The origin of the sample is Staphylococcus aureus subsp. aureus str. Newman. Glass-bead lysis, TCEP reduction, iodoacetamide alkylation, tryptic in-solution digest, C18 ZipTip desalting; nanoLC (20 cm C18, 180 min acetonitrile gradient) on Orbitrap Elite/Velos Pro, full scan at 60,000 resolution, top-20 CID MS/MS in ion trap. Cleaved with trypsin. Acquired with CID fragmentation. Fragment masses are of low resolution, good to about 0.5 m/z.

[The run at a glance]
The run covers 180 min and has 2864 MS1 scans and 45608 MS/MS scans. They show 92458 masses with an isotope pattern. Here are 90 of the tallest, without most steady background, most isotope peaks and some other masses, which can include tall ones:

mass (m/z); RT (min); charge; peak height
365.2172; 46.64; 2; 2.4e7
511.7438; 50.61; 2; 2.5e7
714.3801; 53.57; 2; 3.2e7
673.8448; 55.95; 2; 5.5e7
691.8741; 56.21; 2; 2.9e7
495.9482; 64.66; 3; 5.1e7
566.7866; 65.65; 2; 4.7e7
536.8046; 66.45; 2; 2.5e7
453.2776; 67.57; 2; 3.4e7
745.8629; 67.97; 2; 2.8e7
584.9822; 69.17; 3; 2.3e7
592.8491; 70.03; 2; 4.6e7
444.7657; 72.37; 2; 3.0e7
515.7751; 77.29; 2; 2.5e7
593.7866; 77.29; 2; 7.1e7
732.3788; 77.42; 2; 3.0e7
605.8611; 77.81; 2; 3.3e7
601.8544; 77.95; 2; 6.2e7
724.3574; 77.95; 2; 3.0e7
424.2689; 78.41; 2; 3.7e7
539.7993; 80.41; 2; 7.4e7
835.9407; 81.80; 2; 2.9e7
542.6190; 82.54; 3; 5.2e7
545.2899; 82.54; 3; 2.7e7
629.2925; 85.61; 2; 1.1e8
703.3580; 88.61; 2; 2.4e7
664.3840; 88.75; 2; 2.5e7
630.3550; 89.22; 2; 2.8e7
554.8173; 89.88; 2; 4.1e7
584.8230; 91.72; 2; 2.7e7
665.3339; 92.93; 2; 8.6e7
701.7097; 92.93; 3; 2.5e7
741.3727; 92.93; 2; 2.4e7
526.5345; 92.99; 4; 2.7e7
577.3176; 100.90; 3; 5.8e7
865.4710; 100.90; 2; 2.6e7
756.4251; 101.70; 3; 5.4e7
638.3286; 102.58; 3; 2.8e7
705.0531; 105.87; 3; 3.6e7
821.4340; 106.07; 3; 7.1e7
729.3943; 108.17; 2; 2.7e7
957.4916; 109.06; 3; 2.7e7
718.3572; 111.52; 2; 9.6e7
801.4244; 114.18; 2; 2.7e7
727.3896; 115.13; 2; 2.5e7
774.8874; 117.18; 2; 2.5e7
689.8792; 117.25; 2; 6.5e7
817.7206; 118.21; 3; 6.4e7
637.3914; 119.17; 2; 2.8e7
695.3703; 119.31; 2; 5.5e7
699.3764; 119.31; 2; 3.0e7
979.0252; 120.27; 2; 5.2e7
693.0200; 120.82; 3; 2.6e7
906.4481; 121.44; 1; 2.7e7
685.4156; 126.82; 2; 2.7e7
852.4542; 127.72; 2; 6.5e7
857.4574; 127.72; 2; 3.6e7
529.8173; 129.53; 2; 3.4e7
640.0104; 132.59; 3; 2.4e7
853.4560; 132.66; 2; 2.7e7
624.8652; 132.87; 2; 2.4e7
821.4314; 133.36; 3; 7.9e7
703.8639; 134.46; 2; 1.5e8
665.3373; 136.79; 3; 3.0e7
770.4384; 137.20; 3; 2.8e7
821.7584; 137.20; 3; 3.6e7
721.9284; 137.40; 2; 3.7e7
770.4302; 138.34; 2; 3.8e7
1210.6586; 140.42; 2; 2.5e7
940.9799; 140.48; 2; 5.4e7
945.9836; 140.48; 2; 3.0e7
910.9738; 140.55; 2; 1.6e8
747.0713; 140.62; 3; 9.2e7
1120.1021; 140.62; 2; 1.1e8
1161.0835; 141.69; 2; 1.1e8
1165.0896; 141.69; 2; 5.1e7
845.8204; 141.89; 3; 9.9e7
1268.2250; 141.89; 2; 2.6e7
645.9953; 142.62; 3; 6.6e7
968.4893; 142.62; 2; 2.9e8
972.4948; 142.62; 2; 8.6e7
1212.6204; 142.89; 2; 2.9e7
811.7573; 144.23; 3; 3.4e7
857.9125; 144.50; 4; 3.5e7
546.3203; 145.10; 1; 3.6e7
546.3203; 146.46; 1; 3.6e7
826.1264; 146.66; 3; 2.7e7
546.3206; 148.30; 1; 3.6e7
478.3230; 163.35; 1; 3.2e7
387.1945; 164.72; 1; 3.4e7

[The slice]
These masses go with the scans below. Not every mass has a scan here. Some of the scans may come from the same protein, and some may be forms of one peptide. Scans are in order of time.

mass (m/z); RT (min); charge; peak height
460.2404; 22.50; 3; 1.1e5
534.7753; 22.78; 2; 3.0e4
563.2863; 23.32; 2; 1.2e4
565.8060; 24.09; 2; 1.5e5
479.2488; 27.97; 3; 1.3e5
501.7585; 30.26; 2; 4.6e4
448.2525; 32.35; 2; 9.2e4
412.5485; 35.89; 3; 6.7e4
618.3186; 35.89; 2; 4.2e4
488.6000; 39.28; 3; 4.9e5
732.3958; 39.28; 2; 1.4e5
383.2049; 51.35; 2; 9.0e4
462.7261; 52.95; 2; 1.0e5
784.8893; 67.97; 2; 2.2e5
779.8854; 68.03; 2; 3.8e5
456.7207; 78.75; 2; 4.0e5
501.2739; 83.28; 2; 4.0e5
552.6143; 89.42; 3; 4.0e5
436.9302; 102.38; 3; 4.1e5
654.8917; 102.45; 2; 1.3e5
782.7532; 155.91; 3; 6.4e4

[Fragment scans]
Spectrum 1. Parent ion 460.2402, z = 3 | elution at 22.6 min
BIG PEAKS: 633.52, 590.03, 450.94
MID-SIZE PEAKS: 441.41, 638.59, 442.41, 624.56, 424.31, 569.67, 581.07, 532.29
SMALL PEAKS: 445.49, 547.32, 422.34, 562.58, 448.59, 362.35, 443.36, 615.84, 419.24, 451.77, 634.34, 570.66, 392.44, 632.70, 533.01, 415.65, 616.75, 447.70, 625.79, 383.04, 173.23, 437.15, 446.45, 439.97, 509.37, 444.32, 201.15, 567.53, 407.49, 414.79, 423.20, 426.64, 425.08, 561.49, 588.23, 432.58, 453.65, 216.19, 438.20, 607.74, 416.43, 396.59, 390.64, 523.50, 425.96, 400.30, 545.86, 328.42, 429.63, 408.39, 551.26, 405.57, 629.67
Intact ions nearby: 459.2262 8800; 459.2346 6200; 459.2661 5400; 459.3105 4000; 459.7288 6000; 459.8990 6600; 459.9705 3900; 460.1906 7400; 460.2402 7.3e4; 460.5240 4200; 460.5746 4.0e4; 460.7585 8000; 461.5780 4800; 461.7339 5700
Suggested sequence: ISDSEIKEDSKK, very high
Matched peaks: 173.23 a2, 362.35 y3, 424.31 y7^2, 590.03 y10^2, 624.56 y11-18^2, 633.52 y11^2

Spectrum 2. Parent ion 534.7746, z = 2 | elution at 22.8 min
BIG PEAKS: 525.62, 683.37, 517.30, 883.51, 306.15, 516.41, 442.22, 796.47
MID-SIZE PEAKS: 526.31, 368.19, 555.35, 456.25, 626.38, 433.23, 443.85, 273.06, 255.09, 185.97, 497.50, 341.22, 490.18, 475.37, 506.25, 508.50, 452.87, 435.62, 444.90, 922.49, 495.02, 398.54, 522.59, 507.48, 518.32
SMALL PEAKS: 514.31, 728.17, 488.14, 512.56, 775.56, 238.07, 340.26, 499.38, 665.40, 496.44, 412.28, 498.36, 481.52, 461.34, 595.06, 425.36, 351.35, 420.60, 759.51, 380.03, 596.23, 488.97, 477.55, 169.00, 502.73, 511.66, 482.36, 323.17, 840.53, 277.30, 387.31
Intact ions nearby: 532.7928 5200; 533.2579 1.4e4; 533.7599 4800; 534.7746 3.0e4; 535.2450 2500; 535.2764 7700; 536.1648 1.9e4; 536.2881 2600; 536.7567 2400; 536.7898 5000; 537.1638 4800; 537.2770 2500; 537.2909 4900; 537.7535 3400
Suggested sequence: GQSLGAVDGHK, very high
Matched peaks: 169.00 b2-17, 185.97 b2, 255.09 b3-18, 273.06 b3, 323.17 y3-18, 341.22 y3, 368.19 b4-18, 433.23 y9-18^2, 442.22 y9^2, 456.25 y4, 497.50 y10-18^2, 506.25 y10^2, 514.31 b6, 525.62 p-18^2, 555.35 y5, 626.38 y6, 665.40 y7-18, 683.37 y7, 796.47 y8, 883.51 y9, 922.49 b10

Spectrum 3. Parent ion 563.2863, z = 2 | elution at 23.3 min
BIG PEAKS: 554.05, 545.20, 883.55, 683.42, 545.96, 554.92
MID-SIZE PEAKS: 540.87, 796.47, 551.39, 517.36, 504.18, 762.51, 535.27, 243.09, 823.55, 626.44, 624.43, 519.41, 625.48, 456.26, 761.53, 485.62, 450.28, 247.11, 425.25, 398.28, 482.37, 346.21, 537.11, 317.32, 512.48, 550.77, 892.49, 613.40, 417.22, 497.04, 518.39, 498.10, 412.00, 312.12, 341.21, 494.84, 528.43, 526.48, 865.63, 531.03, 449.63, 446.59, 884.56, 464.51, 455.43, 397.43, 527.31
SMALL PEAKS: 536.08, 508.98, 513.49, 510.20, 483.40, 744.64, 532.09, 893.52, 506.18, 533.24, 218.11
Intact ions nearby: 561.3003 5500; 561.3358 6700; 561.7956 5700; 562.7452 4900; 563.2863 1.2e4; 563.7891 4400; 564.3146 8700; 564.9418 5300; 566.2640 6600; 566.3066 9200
Compared with scan 2, the neutral mass is about 57.02 Da heavier. The peaks in common include that scan's y3, y4, y6, y7, y8 and y9. Moved by the same mass: scan 2's b2 to 243.09.
Suggested sequence: [+57.0215]-GQSLGAVDGHK, low
Matched peaks: 243.09 b2, 312.12 b3-18, 341.21 y3, 425.25 b4-18, 456.26 y4, 554.05 p-18^2, 626.44 y6, 683.42 y7, 796.47 y8, 883.55 y9, 884.56 y9 iso1

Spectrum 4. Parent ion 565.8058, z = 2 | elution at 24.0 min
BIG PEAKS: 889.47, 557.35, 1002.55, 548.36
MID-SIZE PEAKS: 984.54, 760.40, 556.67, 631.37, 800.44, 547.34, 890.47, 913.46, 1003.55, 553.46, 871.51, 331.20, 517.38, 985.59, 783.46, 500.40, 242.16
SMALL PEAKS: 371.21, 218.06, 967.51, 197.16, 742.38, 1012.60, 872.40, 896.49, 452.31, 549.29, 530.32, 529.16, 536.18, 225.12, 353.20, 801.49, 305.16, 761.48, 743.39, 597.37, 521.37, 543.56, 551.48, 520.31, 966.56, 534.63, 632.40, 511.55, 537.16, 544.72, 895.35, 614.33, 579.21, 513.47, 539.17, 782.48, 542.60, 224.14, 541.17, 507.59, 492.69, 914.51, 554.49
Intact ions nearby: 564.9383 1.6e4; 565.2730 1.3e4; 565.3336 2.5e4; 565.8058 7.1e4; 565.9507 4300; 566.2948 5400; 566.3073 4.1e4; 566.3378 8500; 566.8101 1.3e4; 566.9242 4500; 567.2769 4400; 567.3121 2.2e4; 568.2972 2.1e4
Suggested sequence: KIEENGELAK, very high
Matched peaks: 218.06 y2, 224.14 b2-18, 225.12 b2-17, 242.16 b2, 331.20 y3, 353.20 b3-18, 371.21 b3, 517.38 y5, 556.67 p-18^2, 597.37 b5-17, 631.37 y6, 632.40 y6 iso1, 742.38 y7-18, 760.40 y7, 761.48 y7 iso1, 782.48 b7-18, 783.46 b7-17, 800.44 b7, 801.49 b7 iso1, 871.51 y8-18, 889.47 y8, 890.47 y8 iso1, 896.49 b8-17, 913.46 b8, 914.51 b8 iso1, 966.56 b9-18, 967.51 b9-17, 984.54 b9, 1002.55 y9, 1003.55 y9 iso1

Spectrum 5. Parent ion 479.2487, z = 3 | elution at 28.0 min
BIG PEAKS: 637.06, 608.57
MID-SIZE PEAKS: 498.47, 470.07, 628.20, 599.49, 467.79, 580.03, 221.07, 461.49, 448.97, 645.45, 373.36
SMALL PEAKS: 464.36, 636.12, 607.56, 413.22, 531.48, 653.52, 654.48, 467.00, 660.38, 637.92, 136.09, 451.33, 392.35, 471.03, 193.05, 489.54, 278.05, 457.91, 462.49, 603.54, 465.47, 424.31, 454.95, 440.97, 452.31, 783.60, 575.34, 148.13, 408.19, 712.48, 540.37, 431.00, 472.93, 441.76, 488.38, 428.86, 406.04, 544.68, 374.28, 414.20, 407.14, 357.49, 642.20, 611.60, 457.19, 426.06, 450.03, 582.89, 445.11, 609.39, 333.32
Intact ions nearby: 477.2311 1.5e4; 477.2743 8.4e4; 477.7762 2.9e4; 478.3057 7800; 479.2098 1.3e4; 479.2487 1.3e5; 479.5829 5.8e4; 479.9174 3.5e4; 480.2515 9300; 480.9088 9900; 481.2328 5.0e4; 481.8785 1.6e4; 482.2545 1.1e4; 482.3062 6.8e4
Suggested sequence: YGGYVLAHNKGEK, very high
Matched peaks: 392.35 y7^2, 448.97 y8^2, 461.49 y4, 462.49 y4 iso1, 498.47 y9^2, 580.03 y10^2, 599.49 y11-18^2, 608.57 y11^2, 628.20 y12-18^2, 637.06 y12^2, 645.45 b12^2, 653.52 b6

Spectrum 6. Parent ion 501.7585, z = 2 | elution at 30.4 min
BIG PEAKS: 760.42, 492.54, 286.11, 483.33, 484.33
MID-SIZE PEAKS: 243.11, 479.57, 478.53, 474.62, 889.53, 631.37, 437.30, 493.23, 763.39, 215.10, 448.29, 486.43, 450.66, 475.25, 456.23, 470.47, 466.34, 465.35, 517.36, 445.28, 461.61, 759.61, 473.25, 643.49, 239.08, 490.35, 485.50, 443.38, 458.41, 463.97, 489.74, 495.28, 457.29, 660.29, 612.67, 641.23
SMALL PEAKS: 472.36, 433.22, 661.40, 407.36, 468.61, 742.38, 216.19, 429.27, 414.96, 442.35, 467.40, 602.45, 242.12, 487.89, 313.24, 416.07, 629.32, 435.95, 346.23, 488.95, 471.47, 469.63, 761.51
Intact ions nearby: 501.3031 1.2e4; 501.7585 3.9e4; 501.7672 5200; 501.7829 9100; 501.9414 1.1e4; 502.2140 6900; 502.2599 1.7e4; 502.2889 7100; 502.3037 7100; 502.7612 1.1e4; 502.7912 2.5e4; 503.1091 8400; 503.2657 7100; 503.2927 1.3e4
Relative to scan 4, this peptide measures about 128.09 Da lighter. Recurring here: that scan's y5, y6, y7 and y8. Shifted by that mass: scan 4's b3 to 243.11 (b2 here).
Suggested sequence: IEENGELAK, high
Matched peaks: 215.10 a2, 243.11 b2, 313.24 y3-18, 442.35 y4-18, 443.38 y4-17, 445.28 y8^2, 492.54 p-18^2, 517.36 y5, 631.37 y6, 742.38 y7-18, 760.42 y7, 761.51 y7 iso1, 889.53 y8

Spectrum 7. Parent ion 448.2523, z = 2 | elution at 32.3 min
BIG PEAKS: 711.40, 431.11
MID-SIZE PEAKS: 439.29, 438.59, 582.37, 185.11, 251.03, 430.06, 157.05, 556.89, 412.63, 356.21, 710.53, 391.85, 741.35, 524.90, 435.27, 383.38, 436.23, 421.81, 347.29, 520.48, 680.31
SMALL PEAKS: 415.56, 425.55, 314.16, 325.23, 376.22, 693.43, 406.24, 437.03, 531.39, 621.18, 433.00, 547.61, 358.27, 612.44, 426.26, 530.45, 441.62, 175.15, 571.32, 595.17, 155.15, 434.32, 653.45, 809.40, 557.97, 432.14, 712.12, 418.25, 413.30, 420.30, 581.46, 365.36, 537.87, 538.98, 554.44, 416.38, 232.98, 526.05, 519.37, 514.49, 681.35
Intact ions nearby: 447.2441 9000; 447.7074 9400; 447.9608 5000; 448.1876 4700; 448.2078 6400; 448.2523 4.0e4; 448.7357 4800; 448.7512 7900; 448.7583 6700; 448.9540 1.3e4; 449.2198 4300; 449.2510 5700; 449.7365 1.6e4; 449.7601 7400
Suggested sequence: ALEQEGIK[+8.0142], very high
Matched peaks: 155.15 y1, 157.05 a2, 185.11 b2, 314.16 b3, 325.23 y3, 356.21 y6^2, 412.63 y7^2, 439.29 p-18^2, 571.32 b5, 582.37 y5, 693.43 y6-18, 711.40 y6, 741.35 b7

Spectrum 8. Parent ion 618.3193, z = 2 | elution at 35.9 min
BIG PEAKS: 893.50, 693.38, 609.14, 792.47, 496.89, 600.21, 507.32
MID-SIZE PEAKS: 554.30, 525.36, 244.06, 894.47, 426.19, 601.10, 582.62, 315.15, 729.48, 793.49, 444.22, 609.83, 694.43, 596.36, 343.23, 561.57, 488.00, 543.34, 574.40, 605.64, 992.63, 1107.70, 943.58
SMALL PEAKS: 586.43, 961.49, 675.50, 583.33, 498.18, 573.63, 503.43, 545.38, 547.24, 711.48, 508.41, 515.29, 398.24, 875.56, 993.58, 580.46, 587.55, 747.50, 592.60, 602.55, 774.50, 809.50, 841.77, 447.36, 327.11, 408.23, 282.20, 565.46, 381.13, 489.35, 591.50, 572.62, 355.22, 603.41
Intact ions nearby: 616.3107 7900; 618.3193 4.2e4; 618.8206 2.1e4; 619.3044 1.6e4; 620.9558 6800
Suggested sequence: AGDVTVADTMKK, very high
Matched peaks: 244.06 b3, 315.15 a4, 343.23 b4, 426.19 b5-18, 444.22 b5, 447.36 y8^2, 489.35 y4-18, 496.89 y9^2, 507.32 y4, 508.41 y4 iso1, 515.29 a6, 525.36 b6-18, 543.34 b6, 554.30 y10^2, 596.36 b7-18, 609.14 p-18^2, 693.38 y6, 694.43 y6 iso1, 729.48 b8, 774.50 y7-18, 792.47 y7, 793.49 y7 iso1, 875.56 y8-18, 893.50 y8, 894.47 y8 iso1, 961.49 b10, 992.63 y9, 993.58 y9 iso1, 1107.70 y10

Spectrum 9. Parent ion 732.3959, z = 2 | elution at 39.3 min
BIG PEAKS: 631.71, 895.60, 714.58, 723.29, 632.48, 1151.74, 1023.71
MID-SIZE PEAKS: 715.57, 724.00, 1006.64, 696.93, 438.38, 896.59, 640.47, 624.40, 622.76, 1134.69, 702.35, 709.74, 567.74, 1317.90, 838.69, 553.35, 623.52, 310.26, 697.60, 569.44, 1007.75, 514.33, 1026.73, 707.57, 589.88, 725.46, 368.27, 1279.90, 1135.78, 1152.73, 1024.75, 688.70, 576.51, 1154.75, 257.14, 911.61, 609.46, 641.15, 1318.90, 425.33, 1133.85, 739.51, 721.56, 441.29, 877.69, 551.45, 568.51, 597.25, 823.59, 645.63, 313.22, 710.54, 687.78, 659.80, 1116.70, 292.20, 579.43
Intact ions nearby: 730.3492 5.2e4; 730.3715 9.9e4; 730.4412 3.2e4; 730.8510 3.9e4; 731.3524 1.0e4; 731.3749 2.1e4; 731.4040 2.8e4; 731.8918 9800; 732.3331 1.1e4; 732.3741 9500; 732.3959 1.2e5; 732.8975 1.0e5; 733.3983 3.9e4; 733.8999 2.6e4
Suggested sequence: ALQQQGLTADKYK, very high
Matched peaks: 292.20 y2-18, 310.26 y2, 313.22 b3, 438.38 y3, 441.29 b4, 551.45 b5-18, 553.35 y4, 569.44 b5, 576.51 y10^2, 609.46 b6-17, 624.40 y5, 631.71 y11-18^2, 640.47 y11^2, 696.93 y12^2, 707.57 y6-18, 721.56 b7-18, 723.29 p-18^2, 725.46 y6, 739.51 b7, 823.59 b8-17, 838.69 y7, 877.69 y8-18, 895.60 y8, 896.59 y8 iso1, 911.61 b9, 1006.64 y9-17, 1007.75 y9-17 iso1, 1023.71 y9, 1024.75 y9 iso1, 1026.73 b10, 1134.69 y10-17, 1135.78 y10-17 iso1, 1151.74 y10, 1152.73 y10 iso1, 1154.75 b11, 1279.90 y11, 1317.90 b12, 1318.90 b12 iso1

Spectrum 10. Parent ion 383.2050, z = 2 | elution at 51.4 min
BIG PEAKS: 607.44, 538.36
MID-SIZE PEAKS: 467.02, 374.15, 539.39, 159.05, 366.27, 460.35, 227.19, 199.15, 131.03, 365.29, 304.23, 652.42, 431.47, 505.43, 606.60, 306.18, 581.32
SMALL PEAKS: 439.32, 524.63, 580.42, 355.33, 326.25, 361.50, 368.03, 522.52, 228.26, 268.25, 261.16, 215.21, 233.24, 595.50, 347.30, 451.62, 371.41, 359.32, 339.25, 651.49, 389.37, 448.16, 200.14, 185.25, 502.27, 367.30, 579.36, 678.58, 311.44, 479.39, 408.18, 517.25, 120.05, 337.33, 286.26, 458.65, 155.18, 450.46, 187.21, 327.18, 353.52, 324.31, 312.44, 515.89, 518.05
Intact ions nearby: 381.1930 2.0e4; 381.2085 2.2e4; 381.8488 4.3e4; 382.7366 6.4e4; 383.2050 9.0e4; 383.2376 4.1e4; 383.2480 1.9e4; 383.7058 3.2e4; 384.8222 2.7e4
Suggested sequence: SAFAFSK[+8.0142], very high
Matched peaks: 131.03 a2, 159.05 b2, 304.23 y5^2, 306.18 b3, 359.32 b4-18, 374.15 p-18^2, 389.37 y3, 460.35 y4, 607.44 y5

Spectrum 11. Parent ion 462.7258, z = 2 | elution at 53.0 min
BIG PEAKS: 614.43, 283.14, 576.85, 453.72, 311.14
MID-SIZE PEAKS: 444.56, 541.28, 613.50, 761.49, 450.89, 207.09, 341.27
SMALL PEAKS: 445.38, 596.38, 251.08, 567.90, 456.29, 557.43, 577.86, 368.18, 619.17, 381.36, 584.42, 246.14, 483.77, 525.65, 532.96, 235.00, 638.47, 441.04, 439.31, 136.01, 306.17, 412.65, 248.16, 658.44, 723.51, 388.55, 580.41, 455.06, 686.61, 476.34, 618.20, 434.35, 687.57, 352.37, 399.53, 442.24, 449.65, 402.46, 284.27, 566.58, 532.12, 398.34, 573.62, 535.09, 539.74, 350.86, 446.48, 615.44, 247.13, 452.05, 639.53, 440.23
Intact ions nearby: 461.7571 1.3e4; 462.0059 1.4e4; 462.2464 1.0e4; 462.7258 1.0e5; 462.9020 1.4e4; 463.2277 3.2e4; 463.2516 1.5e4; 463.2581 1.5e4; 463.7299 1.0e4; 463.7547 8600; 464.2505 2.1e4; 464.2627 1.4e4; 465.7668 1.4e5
Suggested sequence: YFGTDGVR[+10.0083], very high
Matched peaks: 283.14 a2, 311.14 b2, 341.27 y3, 368.18 b3, 381.36 y7^2, 439.31 y4-17, 453.72 p-18^2, 456.29 y4, 557.43 y5, 584.42 b5, 596.38 y6-18, 614.43 y6, 615.44 y6 iso1, 761.49 y7

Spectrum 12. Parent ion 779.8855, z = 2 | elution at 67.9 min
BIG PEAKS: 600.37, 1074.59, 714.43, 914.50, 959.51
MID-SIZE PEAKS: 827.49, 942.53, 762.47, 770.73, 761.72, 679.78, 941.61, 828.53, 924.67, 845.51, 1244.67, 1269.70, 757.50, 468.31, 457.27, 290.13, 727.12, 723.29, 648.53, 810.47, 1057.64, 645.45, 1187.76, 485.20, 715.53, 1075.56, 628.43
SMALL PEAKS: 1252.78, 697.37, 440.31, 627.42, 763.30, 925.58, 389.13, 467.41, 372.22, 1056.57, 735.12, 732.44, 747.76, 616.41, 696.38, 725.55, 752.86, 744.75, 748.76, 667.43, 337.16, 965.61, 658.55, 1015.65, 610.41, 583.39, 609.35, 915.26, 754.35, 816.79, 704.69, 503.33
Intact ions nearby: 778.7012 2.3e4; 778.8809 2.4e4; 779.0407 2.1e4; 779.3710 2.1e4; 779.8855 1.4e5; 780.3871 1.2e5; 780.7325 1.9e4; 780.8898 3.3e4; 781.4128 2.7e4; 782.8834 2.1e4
Suggested sequence: LSNGIC[+57.0215]SLNPNVDR, very high
Matched peaks: 290.13 y2, 389.13 y3, 457.27 a5, 467.41 b5-18, 468.31 b5-17, 503.33 y4, 583.39 y5-17, 600.37 y5, 627.42 b6-18, 628.43 b6-17, 645.45 b6, 679.78 y12^2, 696.38 y6-18, 697.37 y6-17, 714.43 y6, 715.53 y6 iso1, 732.44 b7, 770.73 p-18^2, 810.47 y7-17, 827.49 y7, 828.53 y7 iso1, 845.51 b8, 914.50 y8, 941.61 b9-18, 942.53 b9-17, 959.51 b9, 1074.59 y9, 1075.56 y9 iso1, 1187.76 y10, 1244.67 y11, 1269.70 b12

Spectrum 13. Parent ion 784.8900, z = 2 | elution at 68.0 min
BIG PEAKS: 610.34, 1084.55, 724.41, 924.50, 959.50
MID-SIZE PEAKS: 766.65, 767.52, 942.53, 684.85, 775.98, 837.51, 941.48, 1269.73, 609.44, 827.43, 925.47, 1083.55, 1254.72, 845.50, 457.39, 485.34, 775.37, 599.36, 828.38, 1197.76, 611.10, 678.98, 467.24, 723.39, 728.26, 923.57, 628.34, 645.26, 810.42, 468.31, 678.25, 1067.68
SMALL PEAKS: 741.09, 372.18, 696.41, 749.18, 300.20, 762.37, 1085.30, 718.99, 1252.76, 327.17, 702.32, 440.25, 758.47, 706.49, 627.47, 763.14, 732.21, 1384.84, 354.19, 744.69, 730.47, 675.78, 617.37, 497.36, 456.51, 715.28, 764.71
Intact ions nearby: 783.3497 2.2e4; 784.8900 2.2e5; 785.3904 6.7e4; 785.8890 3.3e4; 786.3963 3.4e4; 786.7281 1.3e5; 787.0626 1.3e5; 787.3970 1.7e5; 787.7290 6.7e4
Compared with scan 12, this peptide measures about 10.01 Da heavier. Recurring here: that scan's b6, b8, b9 and b12. Shifted by that mass: that scan's y2 to 300.20, y5 to 610.34, y6 to 724.41, y7 to 837.51, y8 to 924.50.
Suggested sequence: LSNGIC[+57.0215]SLNPNVDR[+10.0083], very high
Matched peaks: 300.20 y2, 354.19 b4-18, 372.18 b4, 457.39 a5, 467.24 b5-18, 485.34 b5, 599.36 y10^2, 610.34 y5, 617.37 a6, 627.47 b6-18, 628.34 b6-17, 645.26 b6, 684.85 y12^2, 706.49 y6-18, 715.28 b7-17, 724.41 y6, 775.98 p-18^2, 827.43 b8-18, 837.51 y7, 845.50 b8, 924.50 y8, 925.47 y8 iso1, 941.48 b9-18, 942.53 b9-17, 959.50 b9, 1084.55 y9, 1197.76 y10, 1254.72 y11, 1269.73 b12, 1384.84 b13

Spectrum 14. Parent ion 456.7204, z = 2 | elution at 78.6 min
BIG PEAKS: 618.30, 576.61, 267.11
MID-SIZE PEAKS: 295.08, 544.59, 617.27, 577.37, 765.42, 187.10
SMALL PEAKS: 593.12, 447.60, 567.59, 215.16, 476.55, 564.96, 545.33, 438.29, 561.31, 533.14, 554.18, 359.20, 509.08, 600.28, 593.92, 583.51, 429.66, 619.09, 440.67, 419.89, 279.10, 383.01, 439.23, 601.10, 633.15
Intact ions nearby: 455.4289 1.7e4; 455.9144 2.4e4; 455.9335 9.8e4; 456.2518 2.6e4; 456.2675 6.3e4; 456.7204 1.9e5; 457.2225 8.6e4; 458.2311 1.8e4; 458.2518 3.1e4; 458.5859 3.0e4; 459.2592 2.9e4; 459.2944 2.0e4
Suggested sequence: FFGSDGFK[+8.0142], very high
Matched peaks: 267.11 a2, 295.08 b2, 359.20 y3, 554.18 b5, 561.31 y5, 593.12 b6-18, 618.30 y6, 765.42 y7

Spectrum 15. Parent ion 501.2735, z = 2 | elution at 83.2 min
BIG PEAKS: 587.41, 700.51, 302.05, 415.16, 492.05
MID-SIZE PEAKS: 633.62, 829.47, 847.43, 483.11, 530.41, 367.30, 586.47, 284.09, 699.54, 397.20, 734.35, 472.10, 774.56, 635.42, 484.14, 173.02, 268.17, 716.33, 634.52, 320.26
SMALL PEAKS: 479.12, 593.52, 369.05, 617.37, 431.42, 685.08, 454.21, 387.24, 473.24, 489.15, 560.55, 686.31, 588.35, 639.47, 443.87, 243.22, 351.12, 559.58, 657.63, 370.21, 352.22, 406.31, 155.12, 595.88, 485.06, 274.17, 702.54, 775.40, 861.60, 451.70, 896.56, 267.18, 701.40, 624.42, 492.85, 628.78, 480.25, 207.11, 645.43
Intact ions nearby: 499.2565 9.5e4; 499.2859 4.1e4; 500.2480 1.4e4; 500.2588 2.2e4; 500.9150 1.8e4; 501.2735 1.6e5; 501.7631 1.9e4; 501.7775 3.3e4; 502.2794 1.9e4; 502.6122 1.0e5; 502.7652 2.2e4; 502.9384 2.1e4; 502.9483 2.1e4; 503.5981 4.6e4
Suggested sequence: DGELGYVLK[+8.0142], very high
Matched peaks: 173.02 b2, 268.17 y2, 274.17 a3, 284.09 b3-18, 302.05 b3, 367.30 y3, 387.24 a4, 397.20 b4-18, 415.16 b4, 454.21 b5-18, 492.05 p-18^2, 530.41 y4, 587.41 y5, 588.35 y5 iso1, 635.42 b6, 700.51 y6, 701.40 y6 iso1, 716.33 b7-18, 734.35 b7, 829.47 y7, 847.43 b8

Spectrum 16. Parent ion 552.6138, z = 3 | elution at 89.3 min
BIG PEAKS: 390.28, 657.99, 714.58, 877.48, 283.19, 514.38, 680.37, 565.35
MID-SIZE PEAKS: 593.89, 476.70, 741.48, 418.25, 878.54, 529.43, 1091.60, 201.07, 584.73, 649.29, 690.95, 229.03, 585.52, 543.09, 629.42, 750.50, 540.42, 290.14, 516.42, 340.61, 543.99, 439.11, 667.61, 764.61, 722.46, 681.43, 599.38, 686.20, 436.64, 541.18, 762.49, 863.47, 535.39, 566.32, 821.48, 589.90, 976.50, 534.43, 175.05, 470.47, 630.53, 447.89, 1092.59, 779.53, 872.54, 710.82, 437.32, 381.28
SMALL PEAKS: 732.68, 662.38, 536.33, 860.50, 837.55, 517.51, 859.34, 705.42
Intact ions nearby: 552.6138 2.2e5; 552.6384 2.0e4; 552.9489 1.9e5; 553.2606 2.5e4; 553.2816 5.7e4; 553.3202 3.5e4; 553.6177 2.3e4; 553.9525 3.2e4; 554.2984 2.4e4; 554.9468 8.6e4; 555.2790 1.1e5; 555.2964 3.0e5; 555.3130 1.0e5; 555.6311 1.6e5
Suggested sequence: DLLKEYDVDFKDR, very high
Matched peaks: 175.05 y1, 201.07 a2, 229.03 b2, 283.19 y4^2, 290.14 y2, 340.61 y5^2, 390.28 y6^2, 418.25 y3, 447.89 y7^2, 470.47 b4, 476.70 y11^3, 514.38 y12^3, 529.43 y8^2, 565.35 y4, 566.32 y4 iso1, 593.89 y9^2, 599.38 b5, 649.29 y10-17^2 or y10-18^2, 657.99 y10^2, 662.38 y5-18, 680.37 y5, 681.43 y5 iso1, 705.42 y11-18^2, 714.58 y11^2, 741.48 b12^2, 779.53 y6, 877.48 b7, 878.54 b7 iso1, 976.50 b8, 1091.60 b9, 1092.59 b9 iso1

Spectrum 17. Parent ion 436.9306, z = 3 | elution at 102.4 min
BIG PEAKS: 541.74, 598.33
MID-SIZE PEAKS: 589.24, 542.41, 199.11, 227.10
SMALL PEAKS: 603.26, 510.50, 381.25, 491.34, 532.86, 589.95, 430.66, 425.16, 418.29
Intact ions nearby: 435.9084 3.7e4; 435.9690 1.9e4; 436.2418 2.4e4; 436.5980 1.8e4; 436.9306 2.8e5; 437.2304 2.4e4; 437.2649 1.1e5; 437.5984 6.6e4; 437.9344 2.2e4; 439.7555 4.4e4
Suggested sequence: LLTDAYK[+8.0142]DLLK[+8.0142], high
Matched peaks: 199.11 a2, 227.10 b2, 381.25 y3, 541.74 y9^2, 589.24 y10-18^2, 598.33 y10^2

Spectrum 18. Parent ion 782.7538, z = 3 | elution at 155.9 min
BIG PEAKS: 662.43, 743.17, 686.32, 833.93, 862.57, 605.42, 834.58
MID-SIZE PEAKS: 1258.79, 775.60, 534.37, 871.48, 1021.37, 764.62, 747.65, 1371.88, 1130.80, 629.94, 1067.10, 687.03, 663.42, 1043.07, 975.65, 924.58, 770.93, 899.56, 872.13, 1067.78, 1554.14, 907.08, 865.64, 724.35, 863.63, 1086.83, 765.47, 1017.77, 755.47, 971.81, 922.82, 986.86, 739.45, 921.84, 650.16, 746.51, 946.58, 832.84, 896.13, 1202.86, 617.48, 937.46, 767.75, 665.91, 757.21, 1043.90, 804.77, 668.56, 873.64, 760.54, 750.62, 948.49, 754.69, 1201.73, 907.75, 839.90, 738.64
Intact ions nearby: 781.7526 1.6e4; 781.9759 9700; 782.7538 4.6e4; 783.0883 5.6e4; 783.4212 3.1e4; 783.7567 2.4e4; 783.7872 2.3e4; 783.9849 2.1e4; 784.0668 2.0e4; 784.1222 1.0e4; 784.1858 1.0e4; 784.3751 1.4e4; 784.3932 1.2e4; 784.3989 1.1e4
Suggested sequence: VSGEMLESALIAGLISIGAEVMR, very high
Matched peaks: 534.37 y4, 605.42 y5, 617.48 b6, 629.94 b13^2, 662.43 y6, 663.42 y6 iso1, 686.32 b14^2, 743.17 b15^2, 746.51 b7, 775.60 y7, 833.93 b17-18^2, 862.57 y8, 863.63 y8 iso1, 865.64 y17^2, 871.48 b18^2, 907.08 b19^2, 971.81 b20^2, 975.65 y9, 1021.37 b21^2, 1086.83 b22^2, 1130.80 b11, 1201.73 b12, 1258.79 b13, 1371.88 b14

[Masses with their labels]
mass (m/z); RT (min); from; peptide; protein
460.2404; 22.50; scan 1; ISDSEIKEDSKK; prsA
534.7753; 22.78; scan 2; GQSLGAVDGHK; rnr
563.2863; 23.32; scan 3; [+57.0215]-GQSLGAVDGHK (uncertain); rnr, if the peptide is right
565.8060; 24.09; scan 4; KIEENGELAK; Amino acid ABC transporter, amino acid-binding protein (A0A0H3KAB2)
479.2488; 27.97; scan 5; YGGYVLAHNKGEK; glmM
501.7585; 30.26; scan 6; IEENGELAK; Amino acid ABC transporter, amino acid-binding protein (A0A0H3KAB2)
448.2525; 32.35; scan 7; ALEQEGIK[+8.0142]; glmM
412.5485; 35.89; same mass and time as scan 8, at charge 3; AGDVTVADTMKK; prsA
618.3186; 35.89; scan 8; AGDVTVADTMKK; prsA
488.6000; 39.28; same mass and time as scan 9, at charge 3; ALQQQGLTADKYK; prsA
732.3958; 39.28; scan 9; ALQQQGLTADKYK; prsA
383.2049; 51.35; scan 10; SAFAFSK[+8.0142]; Amino acid ABC transporter, amino acid-binding protein (A0A0H3KAB2)
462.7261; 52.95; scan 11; YFGTDGVR[+10.0083]; glmM
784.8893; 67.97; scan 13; LSNGIC[+57.0215]SLNPNVDR[+10.0083]; rnr
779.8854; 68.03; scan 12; LSNGIC[+57.0215]SLNPNVDR; rnr
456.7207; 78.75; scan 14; FFGSDGFK[+8.0142]; glmM
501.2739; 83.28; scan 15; DGELGYVLK[+8.0142]; prsA
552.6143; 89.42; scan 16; DLLKEYDVDFKDR; prsA
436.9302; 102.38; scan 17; LLTDAYK[+8.0142]DLLK[+8.0142]; prsA
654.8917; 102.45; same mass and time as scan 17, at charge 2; LLTDAYK[+8.0142]DLLK[+8.0142]; prsA
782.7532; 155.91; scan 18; VSGEMLESALIAGLISIGAEVMR; glmM

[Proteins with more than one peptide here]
- Scans 1, 8, 9, 15, 16 and 17: 6 peptides of Foldase protein PrsA (prsA, A6QI23). These scans cover residues 38-49, 101-113, 132-143, 201-209 and 271-290 of its 320 residues.
- Scans 2, 12 and 13: 2 peptides of Ribonuclease R (rnr, A0A0H3KBL1). These scans cover residues 172-182 and 328-341 of its 790 residues. Scan 3 may belong here too.
- Scans 4, 6 and 10: 3 peptides of Amino acid ABC transporter, amino acid-binding protein (NWMN_2313, A0A0H3KAB2). These scans cover residues 214-220 and 236-245 of its 259 residues.
- Scans 5, 7, 11, 14 and 18: 5 peptides of Phosphoglucosamine mutase (glmM, A6QJ02). These scans cover residues 4-11, 29-41, 53-75, 113-120 and 295-302 of its 451 residues.